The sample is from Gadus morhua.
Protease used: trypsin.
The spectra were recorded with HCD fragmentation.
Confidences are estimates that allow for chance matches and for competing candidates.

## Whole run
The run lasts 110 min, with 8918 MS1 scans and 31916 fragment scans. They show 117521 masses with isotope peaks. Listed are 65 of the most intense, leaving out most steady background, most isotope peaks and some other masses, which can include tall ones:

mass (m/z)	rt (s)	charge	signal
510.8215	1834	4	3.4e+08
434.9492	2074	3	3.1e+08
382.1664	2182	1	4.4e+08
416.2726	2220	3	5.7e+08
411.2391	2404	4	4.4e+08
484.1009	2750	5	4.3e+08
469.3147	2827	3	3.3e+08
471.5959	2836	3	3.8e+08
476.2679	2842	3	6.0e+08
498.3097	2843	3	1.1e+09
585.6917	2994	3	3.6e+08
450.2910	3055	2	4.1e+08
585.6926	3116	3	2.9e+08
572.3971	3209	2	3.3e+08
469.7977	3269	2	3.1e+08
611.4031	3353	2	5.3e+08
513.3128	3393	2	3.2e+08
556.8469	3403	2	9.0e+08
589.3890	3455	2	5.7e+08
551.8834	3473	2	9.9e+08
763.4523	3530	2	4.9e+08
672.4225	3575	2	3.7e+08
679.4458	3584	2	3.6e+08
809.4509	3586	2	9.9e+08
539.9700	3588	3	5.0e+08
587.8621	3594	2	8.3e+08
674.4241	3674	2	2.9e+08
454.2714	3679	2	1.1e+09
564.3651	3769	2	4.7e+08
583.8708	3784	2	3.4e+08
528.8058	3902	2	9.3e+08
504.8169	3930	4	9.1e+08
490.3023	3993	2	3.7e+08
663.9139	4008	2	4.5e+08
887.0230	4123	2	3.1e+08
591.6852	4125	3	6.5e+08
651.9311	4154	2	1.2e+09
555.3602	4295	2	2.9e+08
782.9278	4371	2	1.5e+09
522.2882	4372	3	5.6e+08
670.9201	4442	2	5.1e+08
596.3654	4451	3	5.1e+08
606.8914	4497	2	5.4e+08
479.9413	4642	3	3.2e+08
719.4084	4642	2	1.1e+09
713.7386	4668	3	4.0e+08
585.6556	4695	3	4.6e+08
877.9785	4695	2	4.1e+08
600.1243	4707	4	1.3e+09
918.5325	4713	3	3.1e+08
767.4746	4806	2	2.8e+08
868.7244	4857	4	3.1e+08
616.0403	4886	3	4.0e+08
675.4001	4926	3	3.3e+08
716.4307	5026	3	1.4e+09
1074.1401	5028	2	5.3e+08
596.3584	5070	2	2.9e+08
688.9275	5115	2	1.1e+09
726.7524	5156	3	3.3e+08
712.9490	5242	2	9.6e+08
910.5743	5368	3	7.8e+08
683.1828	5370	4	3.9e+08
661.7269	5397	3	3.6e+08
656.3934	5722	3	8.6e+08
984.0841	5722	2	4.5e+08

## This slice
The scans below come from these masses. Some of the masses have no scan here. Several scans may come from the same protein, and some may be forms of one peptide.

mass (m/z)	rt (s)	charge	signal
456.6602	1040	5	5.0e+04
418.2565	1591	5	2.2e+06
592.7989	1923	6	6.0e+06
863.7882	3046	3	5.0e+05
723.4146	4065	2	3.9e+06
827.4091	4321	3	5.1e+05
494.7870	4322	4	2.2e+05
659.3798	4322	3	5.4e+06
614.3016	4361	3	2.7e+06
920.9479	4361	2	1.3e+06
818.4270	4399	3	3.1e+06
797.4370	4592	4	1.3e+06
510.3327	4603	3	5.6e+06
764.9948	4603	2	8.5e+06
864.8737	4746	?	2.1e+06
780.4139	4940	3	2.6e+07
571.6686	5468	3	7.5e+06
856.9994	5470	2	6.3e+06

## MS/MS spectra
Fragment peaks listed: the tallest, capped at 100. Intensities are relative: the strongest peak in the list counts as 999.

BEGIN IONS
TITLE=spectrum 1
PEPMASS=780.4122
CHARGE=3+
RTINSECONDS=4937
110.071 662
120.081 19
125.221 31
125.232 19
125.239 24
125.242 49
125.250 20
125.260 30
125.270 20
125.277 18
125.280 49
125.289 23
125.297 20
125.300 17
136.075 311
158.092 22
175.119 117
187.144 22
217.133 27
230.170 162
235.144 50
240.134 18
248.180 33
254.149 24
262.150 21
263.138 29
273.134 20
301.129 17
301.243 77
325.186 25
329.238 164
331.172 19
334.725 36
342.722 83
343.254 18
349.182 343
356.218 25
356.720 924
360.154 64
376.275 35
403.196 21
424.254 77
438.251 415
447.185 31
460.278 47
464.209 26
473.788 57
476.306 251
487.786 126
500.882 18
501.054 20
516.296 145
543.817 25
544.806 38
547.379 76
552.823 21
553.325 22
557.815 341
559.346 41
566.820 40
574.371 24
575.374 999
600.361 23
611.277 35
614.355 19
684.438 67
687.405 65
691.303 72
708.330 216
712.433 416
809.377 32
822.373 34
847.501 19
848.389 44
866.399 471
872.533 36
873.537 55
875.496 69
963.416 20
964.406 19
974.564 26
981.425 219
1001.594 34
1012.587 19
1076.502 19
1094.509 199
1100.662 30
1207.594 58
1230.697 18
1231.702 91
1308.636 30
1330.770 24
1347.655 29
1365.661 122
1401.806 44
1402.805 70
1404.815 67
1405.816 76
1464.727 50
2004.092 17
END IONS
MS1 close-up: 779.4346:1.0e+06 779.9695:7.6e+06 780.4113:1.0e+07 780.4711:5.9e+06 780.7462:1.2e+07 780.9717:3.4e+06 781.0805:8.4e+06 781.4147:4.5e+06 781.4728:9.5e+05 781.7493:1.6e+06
Matched peaks: 175.119 -> y1 +R, 262.150 -> y2 +S, 349.182 -> y3 +S, 464.209 -> y4 +D, 611.277 -> y5 +F, 708.330 -> y6 +P, 809.377 -> y7 +T, 866.399 -> y8 +G, 981.425 -> y9 +D, 1094.509 -> y10 +L, 1207.594 -> y11 +L, 1308.636 -> y12 +T, 1365.661 -> y13 +G, 1464.727 -> y14 +V, 329.238 -> b1 +(+229.16)-V, 476.306 -> b2 +F, 575.374 -> b3 +V, 712.433 -> b4 +H, 356.720 -> b4 2+, 875.496 -> b5 +Y, 438.251 -> b5 2+, 974.564 -> b6 +V, 487.786 -> b6 2+, 516.296 -> b7 2+ +G, 566.820 -> b8 2+ +T, 158.092 -> y1-NH3, 331.172 -> y3-H2O, 447.185 -> y4-NH3, 691.303 -> y6-NH3, 848.389 -> y8-H2O, 963.416 -> y9-H2O, 964.406 -> y9-NH3, 1076.502 -> y10-H2O, 1347.655 -> y13-H2O, 557.815 -> b8-H2O 2+, 614.355 -> b9-H2O 2+, 301.243 -> a1, 547.379 -> a3, 684.438 -> a4, 847.501 -> a5, 235.144 -> int YV-CO, 263.138 -> int YV, 273.134 -> int HY-CO, 301.129 -> int HY, 360.154 -> int PFD, 403.196 -> int GTPF, 110.071 -> imm(H), 120.081 -> imm(F), 136.075 -> imm(Y), 230.170 -> intact tag
ID: (+229.16)-VFVHYVGTLLDGTPFDSSR - confident

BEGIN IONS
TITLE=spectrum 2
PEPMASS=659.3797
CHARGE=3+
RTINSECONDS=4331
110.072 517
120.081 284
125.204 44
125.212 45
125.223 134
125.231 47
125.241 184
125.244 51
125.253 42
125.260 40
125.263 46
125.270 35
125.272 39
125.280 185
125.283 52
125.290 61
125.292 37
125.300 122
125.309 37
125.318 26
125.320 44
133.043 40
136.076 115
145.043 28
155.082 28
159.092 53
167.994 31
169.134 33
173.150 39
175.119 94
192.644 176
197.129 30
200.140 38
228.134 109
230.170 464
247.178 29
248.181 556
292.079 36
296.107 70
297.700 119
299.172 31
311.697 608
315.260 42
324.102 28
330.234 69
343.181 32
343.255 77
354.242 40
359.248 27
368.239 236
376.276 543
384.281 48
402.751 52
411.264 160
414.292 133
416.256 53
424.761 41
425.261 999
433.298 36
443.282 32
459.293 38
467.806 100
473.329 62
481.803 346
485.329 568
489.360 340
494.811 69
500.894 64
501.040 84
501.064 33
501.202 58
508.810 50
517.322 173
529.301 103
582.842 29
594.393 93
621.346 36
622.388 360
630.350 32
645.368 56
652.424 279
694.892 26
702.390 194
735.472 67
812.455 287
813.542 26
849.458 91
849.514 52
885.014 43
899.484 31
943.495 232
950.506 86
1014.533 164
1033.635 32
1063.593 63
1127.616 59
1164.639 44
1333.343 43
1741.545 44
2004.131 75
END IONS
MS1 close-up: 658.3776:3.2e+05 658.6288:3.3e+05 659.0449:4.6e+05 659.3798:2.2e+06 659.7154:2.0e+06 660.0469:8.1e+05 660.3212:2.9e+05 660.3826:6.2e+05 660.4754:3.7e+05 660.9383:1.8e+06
Matched peaks: 376.276 -> y1 +K(+229.16), 489.360 -> y2 +L, 652.424 -> y3 +Y, 812.455 -> y4 +C(+57.02), 943.495 -> y5 +M, 1014.533 -> y6 +A, 1127.616 -> y7 +L, 343.255 -> b1 +(+229.16)-L, 414.292 -> b2 +A, 485.329 -> b3 +A, 622.388 -> b4 +H, 311.697 -> b4 2+, 735.472 -> b5 +L, 368.239 -> b5 2+, 849.514 -> b6 +N, 425.261 -> b6 2+, 481.803 -> b7 2+ +L, 1033.635 -> b8 +A, 517.322 -> b8 2+, 582.842 -> b9 2+ +M, 359.248 -> y1-NH3, 416.256 -> b6-H2O 2+, 508.810 -> b8-NH3 2+, 315.260 -> a1, 594.393 -> a4, 200.140 -> int LN-CO, 228.134 -> int LN, 292.079 -> int MC(+57.02), 296.107 -> int C(+57.02)Y-CO, 299.172 -> int NLA, 324.102 -> int C(+57.02)Y, 110.072 -> imm(H), 133.043 -> imm(C(cam)), 136.076 -> imm(Y), 230.170 -> intact tag
ID: (+229.16)-LAAHLNLAMC(+57.02)YLK(+229.16) - confident

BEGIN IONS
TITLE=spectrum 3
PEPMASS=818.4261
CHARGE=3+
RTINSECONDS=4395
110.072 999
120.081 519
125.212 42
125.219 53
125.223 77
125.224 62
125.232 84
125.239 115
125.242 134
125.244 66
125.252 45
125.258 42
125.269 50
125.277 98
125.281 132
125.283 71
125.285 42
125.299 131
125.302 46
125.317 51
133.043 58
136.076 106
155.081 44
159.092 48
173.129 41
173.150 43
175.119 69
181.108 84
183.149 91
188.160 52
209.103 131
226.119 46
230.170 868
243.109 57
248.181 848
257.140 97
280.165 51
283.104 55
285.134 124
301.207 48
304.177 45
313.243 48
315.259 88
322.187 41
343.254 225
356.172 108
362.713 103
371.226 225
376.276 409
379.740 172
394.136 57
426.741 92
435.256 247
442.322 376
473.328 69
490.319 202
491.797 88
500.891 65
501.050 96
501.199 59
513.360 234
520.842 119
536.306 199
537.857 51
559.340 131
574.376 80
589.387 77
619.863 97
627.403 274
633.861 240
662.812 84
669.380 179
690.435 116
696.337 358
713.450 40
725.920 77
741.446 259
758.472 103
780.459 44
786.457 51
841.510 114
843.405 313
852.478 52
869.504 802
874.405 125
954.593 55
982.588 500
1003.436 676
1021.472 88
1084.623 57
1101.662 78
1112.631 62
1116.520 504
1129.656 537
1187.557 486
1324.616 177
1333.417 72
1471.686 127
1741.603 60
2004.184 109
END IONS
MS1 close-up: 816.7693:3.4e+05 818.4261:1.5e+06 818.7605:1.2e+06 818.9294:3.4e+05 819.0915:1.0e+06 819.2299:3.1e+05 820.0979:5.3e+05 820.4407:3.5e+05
Matched peaks: 376.276 -> y1 +K(+229.16), 536.306 -> y2 +C(+57.02), 696.337 -> y3 +C(+57.02), 843.405 -> y4 +F, 1003.436 -> y5 +C(+57.02), 1116.520 -> y6 +I, 1187.557 -> y7 +A, 1324.616 -> y8 +H, 662.812 -> y8 2+, 1471.686 -> y9 +F, 343.254 -> b1 +(+229.16)-L, 442.322 -> b2 +V, 513.360 -> b3 +A, 627.403 -> b4 +N, 741.446 -> b5 +N, 869.504 -> b6 +Q, 982.588 -> b7 +I, 1129.656 -> b8 +F, 633.861 -> b9 2+ +H, 669.380 -> b10 2+ +A, 725.920 -> b11 2+ +I, 852.478 -> b6-NH3, 1112.631 -> b8-NH3, 315.259 -> a1, 713.450 -> a5, 841.510 -> a6, 954.593 -> a7, 1101.662 -> a8, 181.108 -> int HA-CO, 209.103 -> int HA, 243.109 -> int NQ, 257.140 -> int FH-CO, 285.134 -> int FH, 322.187 -> int HAI, 356.172 -> int FHA, 110.072 -> imm(H), 120.081 -> imm(F), 133.043 -> imm(C(cam)), 230.170 -> intact tag
ID: (+229.16)-LVANNQIFHAIC(+57.02)FC(+57.02)C(+57.02)K(+229.16) - confident

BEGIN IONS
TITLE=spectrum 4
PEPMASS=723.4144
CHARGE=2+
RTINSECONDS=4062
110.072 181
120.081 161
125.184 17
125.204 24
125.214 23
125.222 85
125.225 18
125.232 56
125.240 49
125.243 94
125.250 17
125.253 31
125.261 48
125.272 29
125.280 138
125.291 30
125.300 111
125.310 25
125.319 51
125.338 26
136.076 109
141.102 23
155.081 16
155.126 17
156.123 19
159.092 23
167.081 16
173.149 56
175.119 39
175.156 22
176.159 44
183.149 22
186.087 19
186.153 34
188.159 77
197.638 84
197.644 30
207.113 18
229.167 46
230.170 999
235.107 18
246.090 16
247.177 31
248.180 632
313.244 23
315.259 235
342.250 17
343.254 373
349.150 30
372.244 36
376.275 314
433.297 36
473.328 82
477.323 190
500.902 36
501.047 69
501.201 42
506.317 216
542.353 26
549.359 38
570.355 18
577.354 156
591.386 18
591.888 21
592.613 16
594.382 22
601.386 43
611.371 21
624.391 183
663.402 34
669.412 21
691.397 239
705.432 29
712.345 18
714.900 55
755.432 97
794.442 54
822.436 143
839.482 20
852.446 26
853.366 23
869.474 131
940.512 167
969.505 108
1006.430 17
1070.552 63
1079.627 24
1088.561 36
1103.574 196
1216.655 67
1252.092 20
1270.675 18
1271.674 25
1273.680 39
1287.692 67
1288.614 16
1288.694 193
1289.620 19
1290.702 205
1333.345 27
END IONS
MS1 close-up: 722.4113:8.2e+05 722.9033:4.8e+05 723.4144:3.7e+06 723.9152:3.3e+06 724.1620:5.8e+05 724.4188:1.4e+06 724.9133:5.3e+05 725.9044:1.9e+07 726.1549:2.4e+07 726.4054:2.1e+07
Matched peaks: 376.275 -> y1 +K(+229.16), 477.323 -> y2 +T, 624.391 -> y3 +F, 755.432 -> y4 +M, 869.474 -> y5 +N, 940.512 -> y6 +A, 1103.574 -> y7 +Y, 343.254 -> b1 +(+229.16)-L, 506.317 -> b2 +Y, 577.354 -> b3 +A, 691.397 -> b4 +N, 822.436 -> b5 +M, 969.505 -> b6 +F, 1070.552 -> b7 +T, 852.446 -> y5-NH3, 315.259 -> a1, 549.359 -> a3, 663.402 -> a4, 794.442 -> a5, 714.900 -> precursor-NH3 2+, 349.150 -> int YAN, 120.081 -> imm(F), 136.076 -> imm(Y), 230.170 -> intact tag
ID: (+229.16)-LYANMFTK(+229.16) - confident

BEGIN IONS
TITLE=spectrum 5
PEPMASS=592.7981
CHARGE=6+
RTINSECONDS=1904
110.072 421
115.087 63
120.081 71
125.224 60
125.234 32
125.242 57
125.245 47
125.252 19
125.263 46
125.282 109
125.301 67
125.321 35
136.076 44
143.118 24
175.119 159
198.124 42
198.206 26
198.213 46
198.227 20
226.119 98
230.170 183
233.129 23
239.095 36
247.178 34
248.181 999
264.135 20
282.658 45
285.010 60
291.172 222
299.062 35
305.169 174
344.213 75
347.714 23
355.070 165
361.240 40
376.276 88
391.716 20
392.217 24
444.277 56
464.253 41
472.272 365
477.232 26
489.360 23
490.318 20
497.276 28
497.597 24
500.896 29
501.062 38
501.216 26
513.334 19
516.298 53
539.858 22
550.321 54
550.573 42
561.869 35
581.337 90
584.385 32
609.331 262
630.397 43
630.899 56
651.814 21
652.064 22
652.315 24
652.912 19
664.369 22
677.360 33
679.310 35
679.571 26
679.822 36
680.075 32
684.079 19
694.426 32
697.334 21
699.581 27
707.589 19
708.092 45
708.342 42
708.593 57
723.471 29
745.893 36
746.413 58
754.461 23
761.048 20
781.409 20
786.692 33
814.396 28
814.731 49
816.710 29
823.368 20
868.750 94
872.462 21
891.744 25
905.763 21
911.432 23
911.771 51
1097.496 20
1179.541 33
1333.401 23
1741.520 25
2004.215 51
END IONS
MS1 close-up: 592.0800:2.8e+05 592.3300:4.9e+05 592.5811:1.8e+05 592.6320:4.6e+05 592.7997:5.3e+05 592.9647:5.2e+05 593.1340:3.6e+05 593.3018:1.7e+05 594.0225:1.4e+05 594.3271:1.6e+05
Matched peaks: nothing assigned
ID: unassigned

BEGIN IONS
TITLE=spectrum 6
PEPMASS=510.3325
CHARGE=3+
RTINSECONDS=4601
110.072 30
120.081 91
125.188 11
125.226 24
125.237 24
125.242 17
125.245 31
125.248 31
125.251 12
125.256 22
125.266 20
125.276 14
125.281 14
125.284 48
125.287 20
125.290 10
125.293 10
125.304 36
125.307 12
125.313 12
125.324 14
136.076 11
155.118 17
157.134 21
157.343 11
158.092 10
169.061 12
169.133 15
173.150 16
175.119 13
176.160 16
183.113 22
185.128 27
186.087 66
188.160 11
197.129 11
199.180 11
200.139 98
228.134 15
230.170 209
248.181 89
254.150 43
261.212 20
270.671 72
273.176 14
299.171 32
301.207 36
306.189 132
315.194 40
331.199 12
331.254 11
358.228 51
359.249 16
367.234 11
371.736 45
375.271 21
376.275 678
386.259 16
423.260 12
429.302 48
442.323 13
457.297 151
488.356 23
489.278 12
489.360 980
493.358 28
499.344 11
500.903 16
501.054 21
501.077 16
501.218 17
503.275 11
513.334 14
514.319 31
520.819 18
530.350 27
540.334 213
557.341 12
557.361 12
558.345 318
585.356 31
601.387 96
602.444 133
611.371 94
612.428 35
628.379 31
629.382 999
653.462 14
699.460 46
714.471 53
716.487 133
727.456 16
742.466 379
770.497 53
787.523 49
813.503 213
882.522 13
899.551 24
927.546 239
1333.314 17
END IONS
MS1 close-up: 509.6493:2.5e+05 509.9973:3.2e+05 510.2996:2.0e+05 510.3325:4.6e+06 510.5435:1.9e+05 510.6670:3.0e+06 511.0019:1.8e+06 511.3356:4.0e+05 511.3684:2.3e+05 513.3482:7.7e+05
Matched peaks: 376.275 -> y1 +K(+229.16), 489.360 -> y2 +L, 602.444 -> y3 +I, 716.487 -> y4 +N, 787.523 -> y5 +A, 301.207 -> b1 +(+229.16)-A, 358.228 -> b2 +G, 457.297 -> b3 +V, 558.345 -> b4 +T, 629.382 -> b5 +A, 742.466 -> b6 +L, 813.503 -> b7 +A, 927.546 -> b8 +N, 359.249 -> y1-NH3, 699.460 -> y4-NH3, 770.497 -> y5-NH3, 540.334 -> b4-H2O, 611.371 -> b5-H2O, 429.302 -> a3, 530.350 -> a4, 601.387 -> a5, 714.471 -> a6, 899.551 -> a8, 157.134 -> int AL-CO, 158.092 -> int AN-CO, 185.128 -> int AL, 186.087 -> int AN, 200.139 -> int NI-CO, 228.134 -> int NI, 299.171 -> int LAN, 230.170 -> intact tag
ID: (+229.16)-AGVTALANILK(+229.16) - confident

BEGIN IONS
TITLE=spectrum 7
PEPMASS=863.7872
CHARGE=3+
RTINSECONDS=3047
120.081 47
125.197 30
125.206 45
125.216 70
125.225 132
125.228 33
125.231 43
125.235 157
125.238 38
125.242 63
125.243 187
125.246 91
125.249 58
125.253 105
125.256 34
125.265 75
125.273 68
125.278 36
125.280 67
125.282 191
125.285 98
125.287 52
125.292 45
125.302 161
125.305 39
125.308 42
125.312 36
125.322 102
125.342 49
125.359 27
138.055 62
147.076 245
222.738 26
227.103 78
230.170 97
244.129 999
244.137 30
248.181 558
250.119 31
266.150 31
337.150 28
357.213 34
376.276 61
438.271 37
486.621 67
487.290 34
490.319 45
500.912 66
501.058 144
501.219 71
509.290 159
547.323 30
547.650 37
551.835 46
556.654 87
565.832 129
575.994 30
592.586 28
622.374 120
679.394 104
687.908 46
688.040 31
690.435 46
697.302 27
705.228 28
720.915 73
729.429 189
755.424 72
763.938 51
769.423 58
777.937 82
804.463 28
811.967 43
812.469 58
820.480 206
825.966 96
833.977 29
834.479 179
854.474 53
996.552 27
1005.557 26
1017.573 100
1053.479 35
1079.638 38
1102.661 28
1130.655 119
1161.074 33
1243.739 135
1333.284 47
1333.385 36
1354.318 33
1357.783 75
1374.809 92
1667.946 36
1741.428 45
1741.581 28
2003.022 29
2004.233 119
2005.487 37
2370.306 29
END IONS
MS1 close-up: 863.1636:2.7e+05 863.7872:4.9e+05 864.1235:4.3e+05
Matched peaks: nothing assigned
ID: unassigned

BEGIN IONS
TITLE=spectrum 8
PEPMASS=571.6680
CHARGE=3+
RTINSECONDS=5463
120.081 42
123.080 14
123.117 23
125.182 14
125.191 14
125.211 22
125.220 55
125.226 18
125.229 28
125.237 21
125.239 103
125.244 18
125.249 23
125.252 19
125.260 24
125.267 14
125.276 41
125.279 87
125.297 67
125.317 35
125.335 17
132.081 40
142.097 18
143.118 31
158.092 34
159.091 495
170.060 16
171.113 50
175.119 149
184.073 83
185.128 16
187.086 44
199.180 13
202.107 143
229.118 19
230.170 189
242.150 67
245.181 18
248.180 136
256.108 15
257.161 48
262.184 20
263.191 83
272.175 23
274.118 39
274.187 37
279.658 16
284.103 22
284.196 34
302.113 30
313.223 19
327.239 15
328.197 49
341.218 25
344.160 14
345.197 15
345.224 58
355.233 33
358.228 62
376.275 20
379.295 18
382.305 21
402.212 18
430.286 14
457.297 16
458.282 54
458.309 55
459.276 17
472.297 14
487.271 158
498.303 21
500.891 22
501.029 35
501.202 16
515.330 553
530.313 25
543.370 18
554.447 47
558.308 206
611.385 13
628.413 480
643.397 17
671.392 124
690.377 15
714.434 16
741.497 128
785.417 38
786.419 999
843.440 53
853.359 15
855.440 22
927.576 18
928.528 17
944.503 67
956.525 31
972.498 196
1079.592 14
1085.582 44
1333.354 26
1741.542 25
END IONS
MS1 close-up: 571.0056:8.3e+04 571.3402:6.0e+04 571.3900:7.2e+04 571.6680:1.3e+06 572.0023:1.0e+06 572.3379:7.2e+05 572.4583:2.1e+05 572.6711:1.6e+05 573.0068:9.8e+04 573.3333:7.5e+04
Matched peaks: 175.119 -> y1 +R, 274.187 -> y2 +V, 345.224 -> y3 +A, 458.309 -> y4 +L, 515.330 -> y5 +G, 628.413 -> y6 +L, 741.497 -> y7 +L, 927.576 -> y8 +W, 358.228 -> b1 +(+229.16)-Q, 487.271 -> b2 +E, 558.308 -> b3 +A, 671.392 -> b4 +L, 786.419 -> b5 +D, 972.498 -> b6 +W, 1085.582 -> b7 +L, 158.092 -> y1-NH3, 257.161 -> y2-NH3, 328.197 -> y3-NH3, 498.303 -> y5-NH3, 611.385 -> y6-NH3, 459.276 -> a2, 530.313 -> a3, 643.397 -> a4, 944.503 -> a6, 143.118 -> int LG-CO, 171.113 -> int LG, 185.128 -> int AL, 229.118 -> int LD, 242.150 -> int GLA, 274.118 -> int DW-CO, 284.196 -> int LLG, 302.113 -> int DW, 341.218 -> int GLAV, 355.233 -> int LGLA, 159.091 -> imm(W), 230.170 -> intact tag
ID: (+229.16)-QEALDWLLGLAVR - confident

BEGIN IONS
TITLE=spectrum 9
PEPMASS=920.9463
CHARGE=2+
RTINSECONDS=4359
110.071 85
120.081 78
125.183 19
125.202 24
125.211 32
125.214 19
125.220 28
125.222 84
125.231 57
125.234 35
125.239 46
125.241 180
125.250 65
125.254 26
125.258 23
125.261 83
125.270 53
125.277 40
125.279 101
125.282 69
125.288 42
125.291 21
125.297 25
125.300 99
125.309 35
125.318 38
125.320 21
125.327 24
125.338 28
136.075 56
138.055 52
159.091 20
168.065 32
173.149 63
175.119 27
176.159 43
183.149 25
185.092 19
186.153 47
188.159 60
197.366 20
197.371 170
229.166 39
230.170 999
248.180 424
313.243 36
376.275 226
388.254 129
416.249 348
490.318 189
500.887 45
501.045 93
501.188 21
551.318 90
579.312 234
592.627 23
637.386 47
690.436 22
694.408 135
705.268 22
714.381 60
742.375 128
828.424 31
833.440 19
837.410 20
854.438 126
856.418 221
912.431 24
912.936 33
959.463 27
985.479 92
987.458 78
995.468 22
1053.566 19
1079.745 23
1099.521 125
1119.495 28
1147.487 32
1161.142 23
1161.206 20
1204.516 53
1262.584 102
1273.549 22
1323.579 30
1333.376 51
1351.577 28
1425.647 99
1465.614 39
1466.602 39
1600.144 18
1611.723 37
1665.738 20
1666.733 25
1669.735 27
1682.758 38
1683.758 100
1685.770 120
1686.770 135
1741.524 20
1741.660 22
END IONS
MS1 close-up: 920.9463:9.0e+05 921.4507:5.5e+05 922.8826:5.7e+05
Matched peaks: 376.275 -> y1 +K(+229.16), 490.318 -> y2 +N, 637.386 -> y3 +F, 694.408 -> y4 +G, 854.438 -> y5 +C(+57.02), 985.479 -> y6 +M, 1099.521 -> y7 +N, 1262.584 -> y8 +Y, 1425.647 -> y9 +Y, 416.249 -> b1 +(+229.16)-W, 579.312 -> b2 +Y, 742.375 -> b3 +Y, 856.418 -> b4 +N, 987.458 -> b5 +M, 1147.487 -> b6 +C(+57.02), 1204.516 -> b7 +G, 1351.577 -> b8 +F, 1465.614 -> b9 +N, 837.410 -> y5-NH3, 388.254 -> a1, 551.318 -> a2, 714.381 -> a3, 828.424 -> a4, 959.463 -> a5, 1119.495 -> a6, 1323.579 -> a8, 912.431 -> precursor-NH3 2+, 120.081 -> imm(F), 136.075 -> imm(Y), 159.091 -> imm(W), 230.170 -> intact tag, 912.936 -> precursor-NH3 2+ 13C
ID: (+229.16)-WYYNMC(+57.02)GFNK(+229.16) - confident

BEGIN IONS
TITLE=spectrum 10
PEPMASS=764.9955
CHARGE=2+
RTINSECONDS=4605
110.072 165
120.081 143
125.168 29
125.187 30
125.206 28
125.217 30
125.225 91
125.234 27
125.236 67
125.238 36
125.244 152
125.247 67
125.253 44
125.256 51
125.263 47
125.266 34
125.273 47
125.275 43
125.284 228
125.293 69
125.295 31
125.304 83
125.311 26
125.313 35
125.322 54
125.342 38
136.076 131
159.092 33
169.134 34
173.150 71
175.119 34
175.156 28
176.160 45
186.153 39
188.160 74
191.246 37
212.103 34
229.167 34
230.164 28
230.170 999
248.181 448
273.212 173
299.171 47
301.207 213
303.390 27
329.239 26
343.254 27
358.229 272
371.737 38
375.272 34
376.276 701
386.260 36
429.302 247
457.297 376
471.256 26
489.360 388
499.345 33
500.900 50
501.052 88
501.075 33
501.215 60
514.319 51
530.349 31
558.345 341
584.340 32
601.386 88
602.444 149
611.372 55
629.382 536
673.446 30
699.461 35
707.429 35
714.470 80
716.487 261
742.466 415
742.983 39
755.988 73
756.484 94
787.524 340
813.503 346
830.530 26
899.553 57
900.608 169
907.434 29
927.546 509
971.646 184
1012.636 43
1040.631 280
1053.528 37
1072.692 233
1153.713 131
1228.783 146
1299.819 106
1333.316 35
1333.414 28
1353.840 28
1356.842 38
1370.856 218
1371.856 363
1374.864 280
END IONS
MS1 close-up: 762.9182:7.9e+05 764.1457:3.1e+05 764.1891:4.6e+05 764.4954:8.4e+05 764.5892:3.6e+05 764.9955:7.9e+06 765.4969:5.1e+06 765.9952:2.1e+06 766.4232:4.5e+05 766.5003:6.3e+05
Same neutral mass as scan 6, in a different charge state and at about the same time. Recurring here: that scan's b6, b7, b8, y1, y2, y3, y4 and y5.
Matched peaks: 376.276 -> y1 +K(+229.16), 489.360 -> y2 +L, 602.444 -> y3 +I, 716.487 -> y4 +N, 787.524 -> y5 +A, 900.608 -> y6 +L, 971.646 -> y7 +A, 1072.692 -> y8 +T, 1228.783 -> y10 +GV, 301.207 -> b1 +(+229.16)-A, 358.229 -> b2 +G, 457.297 -> b3 +V, 558.345 -> b4 +T, 629.382 -> b5 +A, 742.466 -> b6 +L, 813.503 -> b7 +A, 927.546 -> b8 +N, 1040.631 -> b9 +I, 1153.713 -> b10 +L, 699.461 -> y4-NH3, 611.372 -> b5-H2O, 273.212 -> a1, 429.302 -> a3, 530.349 -> a4, 601.386 -> a5, 714.470 -> a6, 899.553 -> a8, 1012.636 -> a9, 755.988 -> precursor-H2O 2+, 756.484 -> precursor-NH3 2+, 299.171 -> int LAN, 230.170 -> intact tag
ID: (+229.16)-AGVTALANILK(+229.16) - confident

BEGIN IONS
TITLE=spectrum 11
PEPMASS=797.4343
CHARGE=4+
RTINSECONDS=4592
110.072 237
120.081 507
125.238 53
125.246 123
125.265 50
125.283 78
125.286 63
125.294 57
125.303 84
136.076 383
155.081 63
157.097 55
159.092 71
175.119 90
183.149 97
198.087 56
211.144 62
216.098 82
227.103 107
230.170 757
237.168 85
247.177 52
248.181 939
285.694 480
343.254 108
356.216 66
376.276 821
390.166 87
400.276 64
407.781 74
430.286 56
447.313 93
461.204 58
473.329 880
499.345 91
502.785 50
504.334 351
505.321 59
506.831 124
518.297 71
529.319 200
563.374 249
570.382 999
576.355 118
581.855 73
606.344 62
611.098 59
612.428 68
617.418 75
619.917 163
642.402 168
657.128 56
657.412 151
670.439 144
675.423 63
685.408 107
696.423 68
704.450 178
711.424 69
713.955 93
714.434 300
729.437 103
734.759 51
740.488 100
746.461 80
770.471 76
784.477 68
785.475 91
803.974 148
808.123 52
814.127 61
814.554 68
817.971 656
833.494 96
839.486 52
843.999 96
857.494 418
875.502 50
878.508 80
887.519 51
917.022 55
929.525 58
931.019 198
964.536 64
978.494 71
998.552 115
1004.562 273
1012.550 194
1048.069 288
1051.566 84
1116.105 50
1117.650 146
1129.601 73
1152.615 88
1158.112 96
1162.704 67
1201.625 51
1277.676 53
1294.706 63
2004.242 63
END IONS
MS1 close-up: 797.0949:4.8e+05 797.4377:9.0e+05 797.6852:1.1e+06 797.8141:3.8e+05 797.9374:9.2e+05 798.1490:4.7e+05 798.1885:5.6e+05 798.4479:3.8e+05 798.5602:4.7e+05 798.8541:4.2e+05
Matched peaks: 376.276 -> y1 +K(+229.16), 473.329 -> y2 +P, 237.168 -> y2 2+, 570.382 -> y3 +P, 285.694 -> y3 2+, 657.412 -> y4 +S, 714.434 -> y5 +G, 785.475 -> y6 +A, 929.525 -> y8 +GS, 343.254 -> b1 +(+229.16)-I, 400.276 -> b2 +G, 529.319 -> b3 +E, 642.402 -> b4 +L, 729.437 -> b5 +S, 857.494 -> b6 +Q, 1004.562 -> b7 +F, 1117.650 -> b8 +I, 1277.676 -> b9 +C(+57.02), 817.971 -> b10 2+ +K(+229.16), 931.019 -> b12 2+ +PE, 1012.550 -> b13 2+ +Y, 1048.069 -> b14 2+ +A, 1129.601 -> b15 2+ +Y, 1158.112 -> b16 2+ +G, 1201.625 -> b17 2+ +S, 696.423 -> y5-H2O, 711.424 -> b5-H2O, 839.486 -> b6-H2O, 198.087 -> int SQ-H2O, 216.098 -> int SQ, 227.103 -> int PE, 390.166 -> int PEY, 461.204 -> int PEYA, 518.297 -> int C(+57.02)K(+229.16), 120.081 -> imm(F), 136.076 -> imm(Y), 230.170 -> intact tag
ID: (+229.16)-IGELSQFIC(+57.02)K(+229.16)PEYAYGSAGSPPK(+229.16) - confident

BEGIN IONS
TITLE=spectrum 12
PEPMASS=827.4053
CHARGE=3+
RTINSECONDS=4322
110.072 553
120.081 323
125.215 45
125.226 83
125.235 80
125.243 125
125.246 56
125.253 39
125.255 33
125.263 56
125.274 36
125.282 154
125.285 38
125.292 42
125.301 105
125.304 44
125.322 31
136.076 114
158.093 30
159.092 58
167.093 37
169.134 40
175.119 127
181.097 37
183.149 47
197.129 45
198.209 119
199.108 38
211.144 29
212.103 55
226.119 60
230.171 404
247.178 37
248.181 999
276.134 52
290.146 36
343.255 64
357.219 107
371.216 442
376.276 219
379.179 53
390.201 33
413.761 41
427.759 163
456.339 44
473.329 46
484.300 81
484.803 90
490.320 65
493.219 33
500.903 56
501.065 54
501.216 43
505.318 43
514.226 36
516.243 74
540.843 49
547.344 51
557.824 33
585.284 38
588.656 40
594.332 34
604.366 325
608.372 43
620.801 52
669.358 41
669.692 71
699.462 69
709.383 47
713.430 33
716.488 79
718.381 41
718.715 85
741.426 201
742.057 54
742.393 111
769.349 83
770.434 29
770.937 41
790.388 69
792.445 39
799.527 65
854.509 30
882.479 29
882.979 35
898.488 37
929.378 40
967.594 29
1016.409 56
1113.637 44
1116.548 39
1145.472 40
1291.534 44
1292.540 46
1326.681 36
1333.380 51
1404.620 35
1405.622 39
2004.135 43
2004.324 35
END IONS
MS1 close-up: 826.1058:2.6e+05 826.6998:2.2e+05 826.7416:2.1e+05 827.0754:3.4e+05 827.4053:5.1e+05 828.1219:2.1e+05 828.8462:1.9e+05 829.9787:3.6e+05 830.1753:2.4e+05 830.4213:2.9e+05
Matched peaks: nothing assigned
ID: none found

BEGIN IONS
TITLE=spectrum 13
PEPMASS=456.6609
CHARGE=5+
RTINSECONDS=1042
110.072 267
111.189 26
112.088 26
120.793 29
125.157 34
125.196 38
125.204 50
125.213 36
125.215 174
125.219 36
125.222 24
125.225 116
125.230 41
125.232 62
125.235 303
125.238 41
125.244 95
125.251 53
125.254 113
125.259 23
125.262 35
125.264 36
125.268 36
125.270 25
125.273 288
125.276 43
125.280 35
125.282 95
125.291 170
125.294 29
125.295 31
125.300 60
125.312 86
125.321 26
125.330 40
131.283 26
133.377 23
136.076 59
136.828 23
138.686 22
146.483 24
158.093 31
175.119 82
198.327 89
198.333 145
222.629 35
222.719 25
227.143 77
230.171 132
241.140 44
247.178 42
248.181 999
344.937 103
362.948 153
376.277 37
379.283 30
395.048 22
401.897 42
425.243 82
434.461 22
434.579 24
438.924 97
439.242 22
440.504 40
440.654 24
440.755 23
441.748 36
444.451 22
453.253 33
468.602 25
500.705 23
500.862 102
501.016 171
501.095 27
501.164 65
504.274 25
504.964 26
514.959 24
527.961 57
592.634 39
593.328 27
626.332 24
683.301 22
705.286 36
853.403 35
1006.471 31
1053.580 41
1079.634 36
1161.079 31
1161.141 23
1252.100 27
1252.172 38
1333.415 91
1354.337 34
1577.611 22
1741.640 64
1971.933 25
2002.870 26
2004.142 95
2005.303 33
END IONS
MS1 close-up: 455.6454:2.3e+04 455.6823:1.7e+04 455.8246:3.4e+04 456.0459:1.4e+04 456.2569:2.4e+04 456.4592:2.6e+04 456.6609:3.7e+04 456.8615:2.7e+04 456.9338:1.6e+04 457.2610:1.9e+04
Matched peaks: nothing assigned
ID: no peptide assigned

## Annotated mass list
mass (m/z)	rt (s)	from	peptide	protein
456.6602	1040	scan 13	no label	-
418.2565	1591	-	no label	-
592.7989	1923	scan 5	no label	-
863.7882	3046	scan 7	no label	-
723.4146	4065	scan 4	(+229.16)-LYANMFTK(+229.16)	peptidylprolyl isomerase (A0A8C4YXL3)
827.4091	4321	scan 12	no label	-
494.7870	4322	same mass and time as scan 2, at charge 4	(+229.16)-LAAHLNLAMC(+57.02)YLK(+229.16)	peptidylprolyl isomerase (A0A8C4YXL3)
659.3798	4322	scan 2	(+229.16)-LAAHLNLAMC(+57.02)YLK(+229.16)	peptidylprolyl isomerase (A0A8C4YXL3)
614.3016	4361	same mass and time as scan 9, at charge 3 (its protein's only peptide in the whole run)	(+229.16)-WYYNMC(+57.02)GFNK(+229.16)	UQCRB (rests on one peptide)
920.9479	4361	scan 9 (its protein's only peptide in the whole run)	(+229.16)-WYYNMC(+57.02)GFNK(+229.16)	UQCRB (rests on one peptide)
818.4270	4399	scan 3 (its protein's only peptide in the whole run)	(+229.16)-LVANNQIFHAIC(+57.02)FC(+57.02)C(+57.02)K(+229.16)	limd2 (rests on one peptide)
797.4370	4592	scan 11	(+229.16)-IGELSQFIC(+57.02)K(+229.16)PEYAYGSAGSPPK(+229.16)	peptidylprolyl isomerase (A0A8C4YXL3)
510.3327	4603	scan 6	(+229.16)-AGVTALANILK(+229.16)	RNA transcription, translation and transport factor protein (A0A8C4YTQ7)
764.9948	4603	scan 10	(+229.16)-AGVTALANILK(+229.16)	RNA transcription, translation and transport factor protein (A0A8C4YTQ7)
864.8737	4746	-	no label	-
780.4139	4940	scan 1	(+229.16)-VFVHYVGTLLDGTPFDSSR	peptidylprolyl isomerase (A0A8C4YXL3)
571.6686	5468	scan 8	(+229.16)-QEALDWLLGLAVR	RNA transcription, translation and transport factor protein (A0A8C4YTQ7)
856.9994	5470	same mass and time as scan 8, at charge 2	(+229.16)-QEALDWLLGLAVR	RNA transcription, translation and transport factor protein (A0A8C4YTQ7)

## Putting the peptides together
- Scans 1, 2, 4 and 11: 4 peptides of peptidylprolyl isomerase (A0A8C4YXL3). These scans cover residues 55-73, 101-123, 321-333 and 412-419 of its 471 residues.
- Scans 6, 8 and 10: 2 peptides of RNA transcription, translation and transport factor protein (A0A8C4YTQ7). These scans cover residues 153-165 and 204-214 of its 331 residues.